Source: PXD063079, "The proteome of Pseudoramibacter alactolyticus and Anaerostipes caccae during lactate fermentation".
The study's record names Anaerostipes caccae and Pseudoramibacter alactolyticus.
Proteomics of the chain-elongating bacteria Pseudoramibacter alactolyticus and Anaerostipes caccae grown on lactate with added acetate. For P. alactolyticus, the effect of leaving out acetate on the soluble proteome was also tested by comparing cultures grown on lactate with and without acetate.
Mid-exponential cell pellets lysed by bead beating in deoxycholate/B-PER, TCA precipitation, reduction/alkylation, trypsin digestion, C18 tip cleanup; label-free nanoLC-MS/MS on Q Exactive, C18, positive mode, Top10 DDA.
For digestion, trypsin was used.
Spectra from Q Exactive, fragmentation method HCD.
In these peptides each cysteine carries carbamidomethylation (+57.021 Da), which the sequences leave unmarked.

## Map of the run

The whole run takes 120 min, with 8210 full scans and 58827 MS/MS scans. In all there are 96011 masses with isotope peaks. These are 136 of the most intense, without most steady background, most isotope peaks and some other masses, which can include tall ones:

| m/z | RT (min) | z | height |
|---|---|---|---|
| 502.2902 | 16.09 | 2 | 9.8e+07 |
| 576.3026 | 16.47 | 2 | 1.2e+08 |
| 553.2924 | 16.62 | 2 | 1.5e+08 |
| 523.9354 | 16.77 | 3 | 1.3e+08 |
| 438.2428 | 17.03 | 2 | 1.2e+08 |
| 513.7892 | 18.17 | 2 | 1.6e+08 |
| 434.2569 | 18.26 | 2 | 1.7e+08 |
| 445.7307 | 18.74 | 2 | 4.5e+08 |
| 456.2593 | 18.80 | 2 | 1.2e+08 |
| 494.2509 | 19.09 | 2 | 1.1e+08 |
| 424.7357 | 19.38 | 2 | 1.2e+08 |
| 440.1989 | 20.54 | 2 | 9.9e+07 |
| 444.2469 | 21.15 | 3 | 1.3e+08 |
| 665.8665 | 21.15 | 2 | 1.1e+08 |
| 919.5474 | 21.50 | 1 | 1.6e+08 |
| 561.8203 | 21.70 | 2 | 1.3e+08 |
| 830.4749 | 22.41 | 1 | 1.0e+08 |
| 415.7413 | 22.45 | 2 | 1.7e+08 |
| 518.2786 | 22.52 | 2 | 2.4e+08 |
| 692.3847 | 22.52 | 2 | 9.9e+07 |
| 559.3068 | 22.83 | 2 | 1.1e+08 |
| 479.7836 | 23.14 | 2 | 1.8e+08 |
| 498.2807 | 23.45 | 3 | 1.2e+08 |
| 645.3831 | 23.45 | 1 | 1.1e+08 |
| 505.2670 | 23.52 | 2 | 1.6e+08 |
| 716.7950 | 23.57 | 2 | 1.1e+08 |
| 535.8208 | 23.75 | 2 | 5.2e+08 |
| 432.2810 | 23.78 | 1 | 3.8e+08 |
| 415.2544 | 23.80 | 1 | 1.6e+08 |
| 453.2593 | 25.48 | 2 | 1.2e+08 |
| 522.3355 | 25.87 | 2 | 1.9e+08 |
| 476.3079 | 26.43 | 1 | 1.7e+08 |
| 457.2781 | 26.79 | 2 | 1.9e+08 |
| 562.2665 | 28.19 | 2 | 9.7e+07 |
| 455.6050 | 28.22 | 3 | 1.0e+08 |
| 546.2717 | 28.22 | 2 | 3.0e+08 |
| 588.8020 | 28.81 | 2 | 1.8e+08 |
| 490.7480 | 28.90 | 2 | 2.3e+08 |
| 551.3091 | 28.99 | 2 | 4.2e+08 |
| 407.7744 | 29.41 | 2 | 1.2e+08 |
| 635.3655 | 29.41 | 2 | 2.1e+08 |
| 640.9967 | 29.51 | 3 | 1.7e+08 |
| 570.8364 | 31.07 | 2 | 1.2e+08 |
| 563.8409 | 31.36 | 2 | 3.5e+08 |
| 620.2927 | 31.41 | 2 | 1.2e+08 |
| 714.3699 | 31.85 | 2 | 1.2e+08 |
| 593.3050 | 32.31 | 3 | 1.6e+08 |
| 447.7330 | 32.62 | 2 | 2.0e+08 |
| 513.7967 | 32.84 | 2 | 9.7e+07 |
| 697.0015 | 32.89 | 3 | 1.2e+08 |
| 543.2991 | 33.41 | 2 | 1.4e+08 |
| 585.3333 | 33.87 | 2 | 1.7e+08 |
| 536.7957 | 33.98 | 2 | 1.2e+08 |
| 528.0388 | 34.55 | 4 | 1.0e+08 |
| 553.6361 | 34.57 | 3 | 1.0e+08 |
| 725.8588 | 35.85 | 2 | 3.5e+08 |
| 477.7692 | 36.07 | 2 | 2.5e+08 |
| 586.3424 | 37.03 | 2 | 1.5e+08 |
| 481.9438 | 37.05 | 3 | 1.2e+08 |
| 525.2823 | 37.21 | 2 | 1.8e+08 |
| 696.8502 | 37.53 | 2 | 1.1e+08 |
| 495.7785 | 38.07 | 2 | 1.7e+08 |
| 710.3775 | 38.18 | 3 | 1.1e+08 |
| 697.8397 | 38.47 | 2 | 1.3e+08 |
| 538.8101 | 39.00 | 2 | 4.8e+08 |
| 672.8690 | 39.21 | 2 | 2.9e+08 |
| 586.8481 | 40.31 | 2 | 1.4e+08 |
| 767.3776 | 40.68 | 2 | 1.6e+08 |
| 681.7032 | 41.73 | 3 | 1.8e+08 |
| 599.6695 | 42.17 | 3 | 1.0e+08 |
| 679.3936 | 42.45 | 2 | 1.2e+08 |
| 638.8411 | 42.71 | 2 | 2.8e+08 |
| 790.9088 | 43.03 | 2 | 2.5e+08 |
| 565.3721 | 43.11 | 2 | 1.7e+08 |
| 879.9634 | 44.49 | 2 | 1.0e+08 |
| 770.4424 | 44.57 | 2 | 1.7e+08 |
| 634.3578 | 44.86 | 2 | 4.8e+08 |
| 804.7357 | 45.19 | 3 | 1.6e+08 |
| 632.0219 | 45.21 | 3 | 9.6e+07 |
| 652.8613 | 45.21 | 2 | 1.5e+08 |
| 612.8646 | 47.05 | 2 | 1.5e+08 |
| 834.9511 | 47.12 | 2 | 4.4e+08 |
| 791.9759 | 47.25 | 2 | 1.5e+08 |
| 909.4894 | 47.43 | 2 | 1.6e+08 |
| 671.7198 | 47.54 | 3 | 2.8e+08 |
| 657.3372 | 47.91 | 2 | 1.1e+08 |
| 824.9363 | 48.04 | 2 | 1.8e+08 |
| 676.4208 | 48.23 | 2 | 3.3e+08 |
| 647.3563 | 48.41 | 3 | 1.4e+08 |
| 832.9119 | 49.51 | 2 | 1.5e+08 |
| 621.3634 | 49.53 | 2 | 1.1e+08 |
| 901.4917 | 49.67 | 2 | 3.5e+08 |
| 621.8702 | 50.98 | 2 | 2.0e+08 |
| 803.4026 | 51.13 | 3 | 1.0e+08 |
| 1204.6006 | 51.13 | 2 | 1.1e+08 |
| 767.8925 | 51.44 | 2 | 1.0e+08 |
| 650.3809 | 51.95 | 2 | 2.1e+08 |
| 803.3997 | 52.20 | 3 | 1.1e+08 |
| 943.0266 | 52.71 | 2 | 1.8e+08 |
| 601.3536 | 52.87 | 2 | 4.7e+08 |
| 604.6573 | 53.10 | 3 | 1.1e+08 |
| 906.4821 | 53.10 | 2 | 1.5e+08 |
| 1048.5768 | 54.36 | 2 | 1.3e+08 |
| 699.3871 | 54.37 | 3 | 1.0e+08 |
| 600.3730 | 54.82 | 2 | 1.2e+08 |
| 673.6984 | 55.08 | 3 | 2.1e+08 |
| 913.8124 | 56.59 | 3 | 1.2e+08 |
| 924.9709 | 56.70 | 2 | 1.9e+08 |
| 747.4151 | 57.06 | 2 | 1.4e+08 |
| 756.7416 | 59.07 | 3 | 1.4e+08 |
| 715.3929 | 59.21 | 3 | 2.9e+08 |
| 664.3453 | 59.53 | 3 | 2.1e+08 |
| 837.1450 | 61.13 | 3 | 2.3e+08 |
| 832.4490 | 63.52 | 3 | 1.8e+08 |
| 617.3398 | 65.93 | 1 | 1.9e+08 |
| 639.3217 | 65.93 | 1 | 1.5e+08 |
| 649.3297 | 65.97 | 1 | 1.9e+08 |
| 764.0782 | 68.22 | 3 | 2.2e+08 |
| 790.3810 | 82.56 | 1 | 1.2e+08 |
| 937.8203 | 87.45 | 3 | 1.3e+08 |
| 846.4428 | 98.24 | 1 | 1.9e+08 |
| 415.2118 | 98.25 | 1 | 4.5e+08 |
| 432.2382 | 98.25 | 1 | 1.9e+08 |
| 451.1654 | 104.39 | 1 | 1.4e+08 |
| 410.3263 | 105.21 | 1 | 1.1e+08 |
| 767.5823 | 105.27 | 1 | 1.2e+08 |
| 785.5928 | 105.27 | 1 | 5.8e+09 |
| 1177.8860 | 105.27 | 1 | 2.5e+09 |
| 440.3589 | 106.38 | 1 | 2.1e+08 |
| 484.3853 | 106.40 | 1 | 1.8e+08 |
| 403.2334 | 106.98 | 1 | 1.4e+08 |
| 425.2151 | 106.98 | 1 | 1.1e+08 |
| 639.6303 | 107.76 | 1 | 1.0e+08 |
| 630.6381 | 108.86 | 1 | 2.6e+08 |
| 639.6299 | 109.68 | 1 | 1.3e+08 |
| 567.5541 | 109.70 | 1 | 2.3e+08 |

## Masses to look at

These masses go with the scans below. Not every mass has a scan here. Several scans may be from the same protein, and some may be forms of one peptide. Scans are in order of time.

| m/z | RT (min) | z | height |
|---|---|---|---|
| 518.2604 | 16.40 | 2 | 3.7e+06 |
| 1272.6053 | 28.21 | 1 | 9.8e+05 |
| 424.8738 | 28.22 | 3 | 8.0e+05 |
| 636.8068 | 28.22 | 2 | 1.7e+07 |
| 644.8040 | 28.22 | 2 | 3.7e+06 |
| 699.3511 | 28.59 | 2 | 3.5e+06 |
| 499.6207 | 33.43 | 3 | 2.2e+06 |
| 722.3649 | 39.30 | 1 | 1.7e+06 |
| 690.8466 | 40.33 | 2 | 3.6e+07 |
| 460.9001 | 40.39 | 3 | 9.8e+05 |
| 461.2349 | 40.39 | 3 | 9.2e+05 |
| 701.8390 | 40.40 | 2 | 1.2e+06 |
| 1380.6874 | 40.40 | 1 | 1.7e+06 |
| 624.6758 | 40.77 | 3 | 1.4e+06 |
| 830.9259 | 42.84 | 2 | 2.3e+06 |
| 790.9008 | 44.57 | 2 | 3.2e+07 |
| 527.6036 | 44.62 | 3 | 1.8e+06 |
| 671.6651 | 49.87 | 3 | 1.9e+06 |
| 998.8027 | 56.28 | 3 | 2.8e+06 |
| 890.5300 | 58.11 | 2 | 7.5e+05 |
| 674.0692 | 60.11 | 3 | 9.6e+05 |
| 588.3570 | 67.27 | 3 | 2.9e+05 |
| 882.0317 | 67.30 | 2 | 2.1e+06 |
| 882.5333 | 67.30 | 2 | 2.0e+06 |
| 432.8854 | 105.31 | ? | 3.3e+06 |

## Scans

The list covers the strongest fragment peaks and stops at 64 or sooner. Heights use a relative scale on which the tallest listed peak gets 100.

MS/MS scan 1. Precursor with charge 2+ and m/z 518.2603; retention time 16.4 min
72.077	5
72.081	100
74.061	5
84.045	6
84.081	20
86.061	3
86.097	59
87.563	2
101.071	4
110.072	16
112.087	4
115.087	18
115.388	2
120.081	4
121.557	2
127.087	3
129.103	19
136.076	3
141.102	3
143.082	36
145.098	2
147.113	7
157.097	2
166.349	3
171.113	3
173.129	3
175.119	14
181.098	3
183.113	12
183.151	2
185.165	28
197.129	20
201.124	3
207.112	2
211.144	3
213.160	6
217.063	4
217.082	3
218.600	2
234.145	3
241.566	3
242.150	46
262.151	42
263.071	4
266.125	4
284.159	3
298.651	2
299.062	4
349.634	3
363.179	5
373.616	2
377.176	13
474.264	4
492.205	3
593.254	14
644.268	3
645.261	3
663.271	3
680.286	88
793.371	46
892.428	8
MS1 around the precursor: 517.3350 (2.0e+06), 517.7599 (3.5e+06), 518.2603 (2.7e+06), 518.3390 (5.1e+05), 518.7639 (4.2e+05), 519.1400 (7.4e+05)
Fragment annotation:
y1 175.12
y2 262.15
y3 377.18
y4 492.21
y5 593.25
y6 680.29
y7 793.37
b2 143.08
b3 242.15
a2 115.09
internal AV 171.11
internal IS-CO 173.13
internal IS-H2O 183.11
internal VI-CO 185.17
internal IS 201.12
internal VI 213.16
internal TD 217.08
imm(V) 72.08
imm(T) 74.06
imm(L/I) 86.10
imm(R-NH3) 112.09
Best hit: AAVISTDDSR via the M+1 peak [very strong]

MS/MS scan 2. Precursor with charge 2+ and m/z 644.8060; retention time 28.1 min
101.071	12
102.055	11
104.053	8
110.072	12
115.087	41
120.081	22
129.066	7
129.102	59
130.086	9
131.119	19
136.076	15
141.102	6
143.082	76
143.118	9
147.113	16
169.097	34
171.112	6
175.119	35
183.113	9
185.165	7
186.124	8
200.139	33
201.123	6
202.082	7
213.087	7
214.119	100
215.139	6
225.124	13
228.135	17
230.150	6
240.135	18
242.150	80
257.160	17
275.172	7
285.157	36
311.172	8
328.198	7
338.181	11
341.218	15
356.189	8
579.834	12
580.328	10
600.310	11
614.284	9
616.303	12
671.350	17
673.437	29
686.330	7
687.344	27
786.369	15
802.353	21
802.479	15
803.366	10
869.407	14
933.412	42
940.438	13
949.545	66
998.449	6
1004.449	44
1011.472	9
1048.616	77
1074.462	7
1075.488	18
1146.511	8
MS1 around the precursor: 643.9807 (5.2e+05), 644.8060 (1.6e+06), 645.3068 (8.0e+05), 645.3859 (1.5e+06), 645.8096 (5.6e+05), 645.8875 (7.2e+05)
Fragment annotation:
y1 175.12
y2 338.18
y4 600.31
y5 671.35
y6 786.37
y7 933.41
y8 1004.45
y9 1075.49
y10 1146.51
b2 143.08
b3 214.12
b4 285.16
b5 356.19
a2 115.09
a3 186.12
a4 257.16
a5 328.20
imm(M) 104.05
imm(Y) 136.08
Best hit: AAAAAM[Oxidation]DAYVYR [very strong]
Likely interfering peptide: IQVFEGTVIKR, charge 2, m/z 645.38; its peaks: b2 242.15, b3 341.22, y6 673.44, y7 802.48, y8 949.55, y9 1048.62

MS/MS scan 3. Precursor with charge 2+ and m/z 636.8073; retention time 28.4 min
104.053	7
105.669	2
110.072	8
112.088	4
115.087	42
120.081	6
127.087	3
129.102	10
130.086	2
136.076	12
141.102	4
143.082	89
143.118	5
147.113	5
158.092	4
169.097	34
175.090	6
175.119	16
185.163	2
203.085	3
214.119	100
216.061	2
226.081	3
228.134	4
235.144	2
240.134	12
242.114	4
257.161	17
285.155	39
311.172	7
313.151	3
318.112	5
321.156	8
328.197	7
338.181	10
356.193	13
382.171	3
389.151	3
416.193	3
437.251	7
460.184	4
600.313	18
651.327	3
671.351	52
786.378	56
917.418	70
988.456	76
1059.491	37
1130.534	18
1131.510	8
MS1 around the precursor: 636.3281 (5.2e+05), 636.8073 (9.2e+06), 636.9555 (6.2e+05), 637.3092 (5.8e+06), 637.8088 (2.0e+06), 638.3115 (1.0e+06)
Compared with scan 2, the neutral mass is about 16.00 Da lighter. Recurring here: scan 2's b3, b4, b5, y1, y2, y4, y5 and y6. Moved by the same mass: scan 2's y7 to 917.42, y8 to 988.46, y9 to 1059.49, y10 to 1130.53.
Fragment annotation:
y1 175.12
y2 338.18
y3 437.25
y4 600.31
y5 671.35
y6 786.38
y7 917.42
y8 988.46
y9 1059.49
y10 1130.53
b2 143.08
b3 214.12
b4 285.16
b5 356.19
y1-NH3 158.09
y2-NH3 321.16
a2 115.09
a4 257.16
a5 328.20
internal AM-CO 175.09
internal AM 203.09
internal AMD 318.11
internal AAMD 389.15
imm(M) 104.05
imm(R-NH3) 112.09
imm(Y) 136.08
Best hit: AAAAAMDAYVYR [very strong]

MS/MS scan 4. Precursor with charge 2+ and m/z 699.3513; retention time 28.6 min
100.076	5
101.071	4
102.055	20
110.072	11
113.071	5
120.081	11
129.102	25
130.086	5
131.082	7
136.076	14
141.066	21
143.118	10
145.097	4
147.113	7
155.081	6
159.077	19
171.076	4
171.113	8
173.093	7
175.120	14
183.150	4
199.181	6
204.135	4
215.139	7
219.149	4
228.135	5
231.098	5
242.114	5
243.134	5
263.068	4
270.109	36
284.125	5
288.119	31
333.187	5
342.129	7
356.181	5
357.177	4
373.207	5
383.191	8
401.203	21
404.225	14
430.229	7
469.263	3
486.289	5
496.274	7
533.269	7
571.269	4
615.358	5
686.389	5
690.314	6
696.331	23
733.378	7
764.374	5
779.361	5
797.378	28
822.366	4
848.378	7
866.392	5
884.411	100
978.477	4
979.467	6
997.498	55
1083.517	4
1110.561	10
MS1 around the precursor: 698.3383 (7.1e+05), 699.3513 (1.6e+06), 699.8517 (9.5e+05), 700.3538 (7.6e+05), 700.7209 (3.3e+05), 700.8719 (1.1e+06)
Fragment annotation:
y1 175.12
y3 333.19
y4 404.23
y5 533.27
y6 696.33
y7 797.38
y8 884.41
y9 997.50
b2 159.08
b3 288.12
b4 401.20
y7-H2O 779.36
y8-H2O 866.39
b2-H2O 141.07
b3-H2O 270.11
b4-H2O 383.19
b5-H2O 496.27
a2 131.08
a4 373.21
internal EL-CO 215.14
internal TE 231.10
internal EL 243.13
imm(E) 102.06
imm(Y) 136.08
Best hit: GTELLSTYEAGTR [very strong]

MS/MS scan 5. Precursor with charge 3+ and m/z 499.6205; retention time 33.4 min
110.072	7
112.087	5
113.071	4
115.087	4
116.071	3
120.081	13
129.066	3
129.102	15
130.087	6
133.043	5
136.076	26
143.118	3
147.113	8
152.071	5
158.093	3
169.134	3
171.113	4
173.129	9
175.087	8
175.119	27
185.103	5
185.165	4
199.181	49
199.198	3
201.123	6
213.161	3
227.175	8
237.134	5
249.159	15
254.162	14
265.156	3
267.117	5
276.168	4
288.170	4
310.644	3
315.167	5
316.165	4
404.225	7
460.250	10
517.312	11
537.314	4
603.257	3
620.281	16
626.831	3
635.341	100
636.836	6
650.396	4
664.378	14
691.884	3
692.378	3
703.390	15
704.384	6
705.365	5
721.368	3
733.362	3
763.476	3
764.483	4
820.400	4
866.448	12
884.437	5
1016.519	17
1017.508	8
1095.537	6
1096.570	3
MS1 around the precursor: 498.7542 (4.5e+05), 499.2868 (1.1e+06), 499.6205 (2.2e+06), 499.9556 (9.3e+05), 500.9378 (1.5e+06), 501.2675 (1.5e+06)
Fragment annotation:
y1 175.12
y4 460.25
y5 620.28
y5^2 310.64
y6 733.36
y7 820.40
y9 1016.52
y11^2 635.34
y12^2 691.88
b2 227.18
b7 763.48
y1-NH3 158.09
y5-NH3 603.26
y11-NH3^2 626.83
a2 199.18
internal GI-CO 143.12
internal GI 171.11
internal SI-CO 173.13
internal SI 201.12
internal PR 254.16
internal PRPVS 537.31
internal PRPVSI 650.40
imm(R-NH3) 112.09
imm(C(cam)) 133.04
b7 iso1 764.48
Best hit: LLPRPVSICGIDR via the M+1 peak [very strong]

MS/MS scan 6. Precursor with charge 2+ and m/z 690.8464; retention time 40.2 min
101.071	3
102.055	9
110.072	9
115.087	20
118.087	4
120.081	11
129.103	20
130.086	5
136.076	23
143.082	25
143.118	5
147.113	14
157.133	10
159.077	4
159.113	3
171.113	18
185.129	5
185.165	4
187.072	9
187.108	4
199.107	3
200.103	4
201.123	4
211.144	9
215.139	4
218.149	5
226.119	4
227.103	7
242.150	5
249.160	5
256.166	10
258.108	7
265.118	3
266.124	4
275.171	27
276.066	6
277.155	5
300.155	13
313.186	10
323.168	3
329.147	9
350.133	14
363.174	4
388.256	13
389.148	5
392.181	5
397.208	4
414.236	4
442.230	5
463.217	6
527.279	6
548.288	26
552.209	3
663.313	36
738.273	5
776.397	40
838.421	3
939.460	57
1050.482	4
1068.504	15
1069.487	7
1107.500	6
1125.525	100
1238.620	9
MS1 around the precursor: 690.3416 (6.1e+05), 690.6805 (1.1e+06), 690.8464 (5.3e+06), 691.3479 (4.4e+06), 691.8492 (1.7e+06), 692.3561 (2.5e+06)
Fragment annotation:
y1 147.11
y2 218.15
y3 275.17
y4 388.26
y5 548.29
y6 663.31
y7 776.40
y8 939.46
y9 1068.50
y10 1125.53
b2 143.08
b3 256.17
b4 313.19
b5 442.23
y1-H2O 129.10
y1-NH3 130.09
y2-NH3 201.12
a2 115.09
a5 414.24
internal IG-CO 143.12
internal AI-CO 157.13
internal GE-CO 159.08
internal IG 171.11
internal AI 185.13
internal GE 187.07
internal AIG 242.15
internal YL-CO 249.16
internal DC 276.07
internal YL 277.16
internal IGE 300.16
internal GEY 350.13
internal LDC 389.15
internal YLD 392.18
internal IGEY 463.22
internal YLDC 552.21
imm(E) 102.06
imm(Y) 136.08
Best hit: AAIGEYLDCIGAK [very strong]

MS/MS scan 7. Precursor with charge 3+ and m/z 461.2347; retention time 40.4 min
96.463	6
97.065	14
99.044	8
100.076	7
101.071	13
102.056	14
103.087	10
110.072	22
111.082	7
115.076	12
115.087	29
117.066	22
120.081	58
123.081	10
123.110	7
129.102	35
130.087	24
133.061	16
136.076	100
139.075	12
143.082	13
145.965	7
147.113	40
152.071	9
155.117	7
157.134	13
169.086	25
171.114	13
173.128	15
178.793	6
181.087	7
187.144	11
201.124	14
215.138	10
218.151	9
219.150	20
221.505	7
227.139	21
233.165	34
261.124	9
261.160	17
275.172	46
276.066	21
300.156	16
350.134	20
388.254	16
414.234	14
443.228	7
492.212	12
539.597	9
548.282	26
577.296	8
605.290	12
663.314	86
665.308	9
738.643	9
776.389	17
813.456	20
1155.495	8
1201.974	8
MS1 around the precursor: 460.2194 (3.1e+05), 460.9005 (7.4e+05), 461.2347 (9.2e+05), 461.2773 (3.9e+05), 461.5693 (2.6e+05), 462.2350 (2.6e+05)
Fragment annotation:
y1 147.11
y2 218.15
y3 275.17
y4 388.25
y5 548.28
y6 663.31
y7 776.39
b2 143.08
b6 605.29
y1-H2O 129.10
y1-NH3 130.09
y2-NH3 201.12
a2 115.09
a6 577.30
internal IGE 300.16
internal GEY 350.13
imm(E) 102.06
imm(Y) 136.08
Best hit: AAIGEYLDCIGAK via the M+1 peak [very strong]

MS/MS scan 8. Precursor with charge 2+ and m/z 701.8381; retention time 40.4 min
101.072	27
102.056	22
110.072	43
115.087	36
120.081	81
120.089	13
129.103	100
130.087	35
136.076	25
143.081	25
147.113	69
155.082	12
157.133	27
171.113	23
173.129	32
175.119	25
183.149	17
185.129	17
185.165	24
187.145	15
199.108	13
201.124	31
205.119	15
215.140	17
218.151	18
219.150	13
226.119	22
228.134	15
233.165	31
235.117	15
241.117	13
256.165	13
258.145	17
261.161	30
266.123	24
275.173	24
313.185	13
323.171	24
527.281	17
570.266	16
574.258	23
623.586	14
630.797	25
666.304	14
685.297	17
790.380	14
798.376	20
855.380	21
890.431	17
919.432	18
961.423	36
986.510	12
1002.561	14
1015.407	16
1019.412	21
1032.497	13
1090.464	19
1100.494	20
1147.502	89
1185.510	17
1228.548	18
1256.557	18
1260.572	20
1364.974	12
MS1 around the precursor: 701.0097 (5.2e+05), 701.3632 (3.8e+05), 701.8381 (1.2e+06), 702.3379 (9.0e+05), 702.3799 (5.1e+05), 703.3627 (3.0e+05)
Compared with scan 6, the neutral mass is about 21.98 Da heavier. Recurring here: scan 6's b2, b3, b4, y1, y2 and y3. Shifted by that mass: scan 6's y6 to 685.30, y7 to 798.38, y8 to 961.42, y9 to 1090.46, y10 to 1147.50.
Fragment annotation:
y1 147.11
y2 218.15
y3 275.17
y6 685.30
y7 798.38
y8 961.42
y9 1090.46
y10 1147.50
y10^2 574.26
y11 1260.57
y11^2 630.80
b2 143.08
b3 256.17
b4 313.19
b8 855.38
b9 1015.41
b11 1185.51
b12 1256.56
y1-H2O 129.10
y1-NH3 130.09
y2-NH3 201.12
y3-NH3 258.15
a2 115.09
internal AI-CO 157.13
internal IG 171.11
internal AI 185.13
imm(E) 102.06
imm(Y) 136.08
Best hit: AAIGEYLDCIGAK, carrying a sodium ion in place of a proton (+21.982 Da) at an undetermined site [strong]

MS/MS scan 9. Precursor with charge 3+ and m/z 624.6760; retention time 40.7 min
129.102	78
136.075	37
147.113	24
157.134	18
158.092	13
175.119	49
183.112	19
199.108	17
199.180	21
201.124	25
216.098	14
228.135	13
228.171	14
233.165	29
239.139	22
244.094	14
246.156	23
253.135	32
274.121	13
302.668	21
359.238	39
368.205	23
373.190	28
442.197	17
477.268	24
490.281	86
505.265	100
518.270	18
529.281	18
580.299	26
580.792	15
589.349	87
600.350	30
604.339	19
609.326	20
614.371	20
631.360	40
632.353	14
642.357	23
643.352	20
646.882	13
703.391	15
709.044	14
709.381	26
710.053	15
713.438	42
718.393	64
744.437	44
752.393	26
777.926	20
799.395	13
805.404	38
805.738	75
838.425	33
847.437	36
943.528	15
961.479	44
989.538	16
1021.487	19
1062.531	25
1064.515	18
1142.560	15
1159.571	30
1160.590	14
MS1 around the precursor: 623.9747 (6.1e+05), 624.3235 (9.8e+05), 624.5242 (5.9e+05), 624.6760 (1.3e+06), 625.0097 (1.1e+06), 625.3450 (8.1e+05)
Fragment annotation:
y1 175.12
y2 246.16
y3 359.24
y4 490.28
y5 589.35
y6 718.39
y7 847.44
y8 961.48
y9 1062.53
y10 1159.57
y10^2 580.30
b2 228.17
b5 600.35
b6 713.44
y1-NH3 158.09
y10-NH3 1142.56
internal VLC 373.19
internal PTNE 442.20
Best hit: VKVLCIPTNEEVMIAR [very strong]

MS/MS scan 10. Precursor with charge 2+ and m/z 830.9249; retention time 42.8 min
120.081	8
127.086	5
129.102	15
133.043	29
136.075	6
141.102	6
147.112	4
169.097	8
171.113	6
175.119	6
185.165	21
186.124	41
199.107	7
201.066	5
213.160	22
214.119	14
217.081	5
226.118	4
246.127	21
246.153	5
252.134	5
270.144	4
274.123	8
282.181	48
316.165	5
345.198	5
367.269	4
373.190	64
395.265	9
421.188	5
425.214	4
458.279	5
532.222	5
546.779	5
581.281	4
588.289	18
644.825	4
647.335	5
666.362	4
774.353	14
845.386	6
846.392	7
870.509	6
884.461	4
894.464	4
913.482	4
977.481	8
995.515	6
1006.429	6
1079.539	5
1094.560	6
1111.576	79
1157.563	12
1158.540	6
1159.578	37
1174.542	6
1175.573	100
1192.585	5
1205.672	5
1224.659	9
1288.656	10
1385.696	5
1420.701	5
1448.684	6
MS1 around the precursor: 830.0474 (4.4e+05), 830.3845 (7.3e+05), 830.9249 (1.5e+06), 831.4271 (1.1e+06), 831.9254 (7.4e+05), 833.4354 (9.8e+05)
Fragment annotation:
y1 175.12
y2 246.15
y8 977.48
y10 1175.57
y10^2 588.29
y11 1288.66
y11^2 644.83
y12 1448.68
b2 213.16
b3 373.19
y10-CH4SO 1111.58
y10-H2O 1157.56
y10-NH3 1158.54
y11-CH4SO 1224.66
b6-H2O 666.36
a2 185.17
a3 345.20
imm(C(cam)) 133.04
Best hit: VLCIPTNEEVM[Oxidation]IAR [strong]

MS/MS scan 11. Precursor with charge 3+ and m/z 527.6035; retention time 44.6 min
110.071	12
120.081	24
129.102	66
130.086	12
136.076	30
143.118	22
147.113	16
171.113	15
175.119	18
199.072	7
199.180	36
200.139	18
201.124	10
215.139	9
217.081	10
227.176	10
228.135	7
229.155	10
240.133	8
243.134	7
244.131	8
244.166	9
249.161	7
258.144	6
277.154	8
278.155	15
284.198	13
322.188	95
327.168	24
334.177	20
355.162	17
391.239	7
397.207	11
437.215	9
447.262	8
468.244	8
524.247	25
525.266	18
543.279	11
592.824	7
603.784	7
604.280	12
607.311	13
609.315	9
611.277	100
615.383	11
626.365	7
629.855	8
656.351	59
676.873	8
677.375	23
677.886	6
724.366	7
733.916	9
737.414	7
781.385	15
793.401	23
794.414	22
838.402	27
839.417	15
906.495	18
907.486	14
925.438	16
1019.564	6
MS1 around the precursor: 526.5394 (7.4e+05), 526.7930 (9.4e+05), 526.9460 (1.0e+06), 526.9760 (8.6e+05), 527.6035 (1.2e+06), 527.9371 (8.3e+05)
Fragment annotation:
y1 175.12
y2 322.19
y3 437.22
y4 524.25
y5 611.28
y6 724.37
y7 781.39
y8 838.40
y9 925.44
b2 217.08
b6 543.28
b2-H2O 199.07
b4-H2O 355.16
b5-H2O 468.24
b6-H2O 525.27
b10-H2O 839.42
internal LG-CO 143.12
internal LG 171.11
internal LS 201.12
internal GGI 228.14
internal GLS-H2O 240.13
internal SGV 244.13
internal GLS 258.14
internal LGL 284.20
imm(F) 120.08
Best hit: ESGVLGLSGGISSDFR [very strong]

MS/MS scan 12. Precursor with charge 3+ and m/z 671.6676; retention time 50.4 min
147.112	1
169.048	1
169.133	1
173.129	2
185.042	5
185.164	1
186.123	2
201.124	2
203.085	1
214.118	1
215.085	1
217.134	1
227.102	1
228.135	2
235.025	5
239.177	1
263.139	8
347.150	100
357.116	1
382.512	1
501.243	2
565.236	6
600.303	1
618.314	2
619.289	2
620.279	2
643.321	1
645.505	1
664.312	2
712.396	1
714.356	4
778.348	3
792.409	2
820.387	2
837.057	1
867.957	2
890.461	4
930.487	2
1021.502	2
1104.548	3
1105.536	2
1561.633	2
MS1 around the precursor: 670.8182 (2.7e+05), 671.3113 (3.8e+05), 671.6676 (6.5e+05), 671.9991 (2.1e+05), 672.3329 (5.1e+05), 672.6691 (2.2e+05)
Fragment annotation:
y5 565.24
y6 664.31
y7 778.35
b8 890.46
b9 1021.50
b11^2 618.31
y5-CH4SO 501.24
y7-CH4SO 714.36
b10-H2O 1104.55
b10-NH3 1105.54
Best hit: KLSADIFDMTLNVGDM[Oxidation]AR [strong]

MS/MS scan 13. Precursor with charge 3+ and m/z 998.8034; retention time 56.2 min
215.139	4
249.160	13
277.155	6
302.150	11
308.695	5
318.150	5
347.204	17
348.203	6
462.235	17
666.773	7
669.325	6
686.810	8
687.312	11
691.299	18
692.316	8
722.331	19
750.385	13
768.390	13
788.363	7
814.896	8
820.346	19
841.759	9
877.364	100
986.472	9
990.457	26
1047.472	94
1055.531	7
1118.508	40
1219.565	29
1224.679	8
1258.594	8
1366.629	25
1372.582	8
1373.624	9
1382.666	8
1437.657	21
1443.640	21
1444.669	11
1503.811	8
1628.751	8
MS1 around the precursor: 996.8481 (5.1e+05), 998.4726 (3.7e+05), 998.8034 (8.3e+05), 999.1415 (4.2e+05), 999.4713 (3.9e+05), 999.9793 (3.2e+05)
Fragment annotation:
y3 347.20
y4 462.24
y6 691.30
y7 820.35
y8 877.36
y9 990.46
y10 1047.47
y11 1118.51
y12 1219.57
y13 1366.63
y14 1437.66
b2 277.16
b6 669.33
b7 768.39
b9 986.47
b13 1372.58
b14 1443.64
b7-H2O 750.39
a2 249.16
internal VAM[Oxidation] 318.15
Best hit: YIGAYTVAM[Oxidation]N[Deamidated]GVDAIAFTAGLGENDDATR via the M+1 peak [strong]

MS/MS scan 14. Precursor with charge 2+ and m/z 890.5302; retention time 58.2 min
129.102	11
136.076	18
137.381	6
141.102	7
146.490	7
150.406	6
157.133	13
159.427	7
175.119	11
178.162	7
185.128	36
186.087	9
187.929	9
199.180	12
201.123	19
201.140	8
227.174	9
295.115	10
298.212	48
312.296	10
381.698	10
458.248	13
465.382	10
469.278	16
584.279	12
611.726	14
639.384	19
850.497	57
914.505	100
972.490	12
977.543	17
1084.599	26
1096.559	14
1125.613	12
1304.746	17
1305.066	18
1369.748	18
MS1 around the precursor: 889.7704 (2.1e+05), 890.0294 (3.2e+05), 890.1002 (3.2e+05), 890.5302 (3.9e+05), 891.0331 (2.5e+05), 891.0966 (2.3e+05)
Fragment annotation:
y8 914.51
y10 1084.60
b2 185.13
b3 298.21
y1-H2O 129.10
y2-NH3 201.12
y8-CH4SO 850.50
a2 157.13
internal PPM[Oxidation]LE 584.28
Best hit: AILIGGGIGIPPM[Oxidation]LELAK via the M+1 peak [weak]

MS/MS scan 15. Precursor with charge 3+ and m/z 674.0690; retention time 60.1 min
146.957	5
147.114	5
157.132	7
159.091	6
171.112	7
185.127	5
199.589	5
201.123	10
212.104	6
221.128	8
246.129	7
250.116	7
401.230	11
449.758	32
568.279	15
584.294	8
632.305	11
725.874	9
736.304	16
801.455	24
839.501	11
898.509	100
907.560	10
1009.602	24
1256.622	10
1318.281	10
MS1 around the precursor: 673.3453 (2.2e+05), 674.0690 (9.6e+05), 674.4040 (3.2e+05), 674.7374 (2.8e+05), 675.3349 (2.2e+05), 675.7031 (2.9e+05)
Fragment annotation:
y1 147.11
y7 801.46
y7^2 401.23
y8 898.51
y8^2 449.76
b9 839.50
b11 1009.60
y2-NH3 201.12
internal AI-CO 157.13
internal IG 171.11
internal AI 185.13
internal PPMLE 568.28
Best hit: EKAILIGGGIGIPPMLELAK [strong]

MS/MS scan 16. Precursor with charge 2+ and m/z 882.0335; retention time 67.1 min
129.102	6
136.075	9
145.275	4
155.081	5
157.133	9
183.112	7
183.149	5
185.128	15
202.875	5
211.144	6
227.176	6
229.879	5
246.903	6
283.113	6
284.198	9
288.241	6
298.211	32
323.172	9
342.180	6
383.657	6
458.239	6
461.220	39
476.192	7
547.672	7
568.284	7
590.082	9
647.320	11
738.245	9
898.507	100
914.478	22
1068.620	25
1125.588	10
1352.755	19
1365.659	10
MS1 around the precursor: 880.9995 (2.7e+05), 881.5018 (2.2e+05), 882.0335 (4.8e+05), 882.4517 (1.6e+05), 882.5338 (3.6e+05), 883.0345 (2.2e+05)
Fragment annotation:
y8 898.51
y10 1068.62
y14 1352.76
b2 185.13
b3 298.21
y1-H2O 129.10
a2 157.13
internal IP-CO 183.15
internal IP 211.14
internal IL 227.18
internal LIG 284.20
Best hit: AILIGGGIGIPPMLELAK [strong]

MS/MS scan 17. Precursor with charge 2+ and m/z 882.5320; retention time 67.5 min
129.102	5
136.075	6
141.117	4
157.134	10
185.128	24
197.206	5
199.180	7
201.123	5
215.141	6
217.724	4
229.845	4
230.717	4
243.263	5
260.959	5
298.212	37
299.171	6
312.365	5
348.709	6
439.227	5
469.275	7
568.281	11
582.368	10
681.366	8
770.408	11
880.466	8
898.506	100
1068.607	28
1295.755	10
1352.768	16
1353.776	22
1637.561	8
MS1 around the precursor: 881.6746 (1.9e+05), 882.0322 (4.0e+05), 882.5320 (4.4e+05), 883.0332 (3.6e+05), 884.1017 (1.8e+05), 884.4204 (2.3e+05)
Fragment annotation:
y8 898.51
y10 1068.61
y13 1295.76
y14 1352.77
b2 185.13
b3 298.21
b7 582.37
y1-H2O 129.10
y2-NH3 201.12
a2 157.13
internal PPMLE 568.28
internal PPMLEL 681.37
y14 iso1 1353.78
Best hit: AILIGGGIGIPPMLELAK via the M+1 peak [strong]

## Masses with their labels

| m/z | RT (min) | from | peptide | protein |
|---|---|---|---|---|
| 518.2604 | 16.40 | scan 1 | AAVISTDDSR via the M+1 peak | ackA |
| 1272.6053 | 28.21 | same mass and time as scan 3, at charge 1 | AAAAAMDAYVYR | ackA |
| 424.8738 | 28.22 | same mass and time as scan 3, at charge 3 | AAAAAMDAYVYR | ackA |
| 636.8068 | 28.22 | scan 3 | AAAAAMDAYVYR | ackA |
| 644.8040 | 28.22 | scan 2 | AAAAAM[Oxidation]DAYVYR | ackA |
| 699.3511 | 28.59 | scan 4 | GTELLSTYEAGTR | pyrK |
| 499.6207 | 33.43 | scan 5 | LLPRPVSICGIDR via the M+1 peak | pyrK |
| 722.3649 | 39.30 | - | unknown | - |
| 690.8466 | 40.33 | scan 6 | AAIGEYLDCIGAK | ackA |
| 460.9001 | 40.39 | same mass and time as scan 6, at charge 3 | AAIGEYLDCIGAK | ackA |
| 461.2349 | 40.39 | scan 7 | AAIGEYLDCIGAK via the M+1 peak | ackA |
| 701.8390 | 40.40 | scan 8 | AAIGEYLDCIGAK with a sodium ion in place of a proton (+21.982 Da); the site is not settled | ackA |
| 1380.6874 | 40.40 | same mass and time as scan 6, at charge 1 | AAIGEYLDCIGAK | ackA |
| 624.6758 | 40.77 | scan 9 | VKVLCIPTNEEVMIAR | ackA |
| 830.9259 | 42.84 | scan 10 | VLCIPTNEEVM[Oxidation]IAR | ackA |
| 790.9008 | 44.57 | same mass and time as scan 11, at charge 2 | ESGVLGLSGGISSDFR | ackA |
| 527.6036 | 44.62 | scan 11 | ESGVLGLSGGISSDFR | ackA |
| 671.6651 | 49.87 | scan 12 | KLSADIFDMTLNVGDM[Oxidation]AR | pyrK |
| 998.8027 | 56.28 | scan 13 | YIGAYTVAM[Oxidation]N[Deamidated]GVDAIAFTAGLGENDDATR via the M+1 peak | ackA |
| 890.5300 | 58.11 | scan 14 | AILIGGGIGIPPM[Oxidation]LELAK via the M+1 peak (uncertain) | pyrK, if the peptide is right |
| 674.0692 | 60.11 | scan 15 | EKAILIGGGIGIPPMLELAK | pyrK |
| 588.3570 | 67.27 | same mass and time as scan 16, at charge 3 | AILIGGGIGIPPMLELAK | pyrK |
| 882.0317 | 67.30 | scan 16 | AILIGGGIGIPPMLELAK | pyrK |
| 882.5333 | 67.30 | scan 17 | AILIGGGIGIPPMLELAK via the M+1 peak | pyrK |
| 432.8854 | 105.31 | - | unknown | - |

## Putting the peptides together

- Scans 1, 2, 3, 6, 7, 8, 9, 10, 11 and 13: 7 peptides of Acetate kinase (ackA, B0M9X0, Anaerostipes caccae). These scans cover residues 272-287, 299-310, 314-355 and 367-392 of its 399 residues.
- Scans 4, 5, 12, 15, 16 and 17: 5 peptides of Dihydroorotate dehydrogenase B (NAD(+)), electron transfer subunit (pyrK, B0MGR0, Anaerostipes caccae). These scans cover residues 15-32, 50-62, 77-89 and 105-124 of its 255 residues. Scan 14 may belong here too.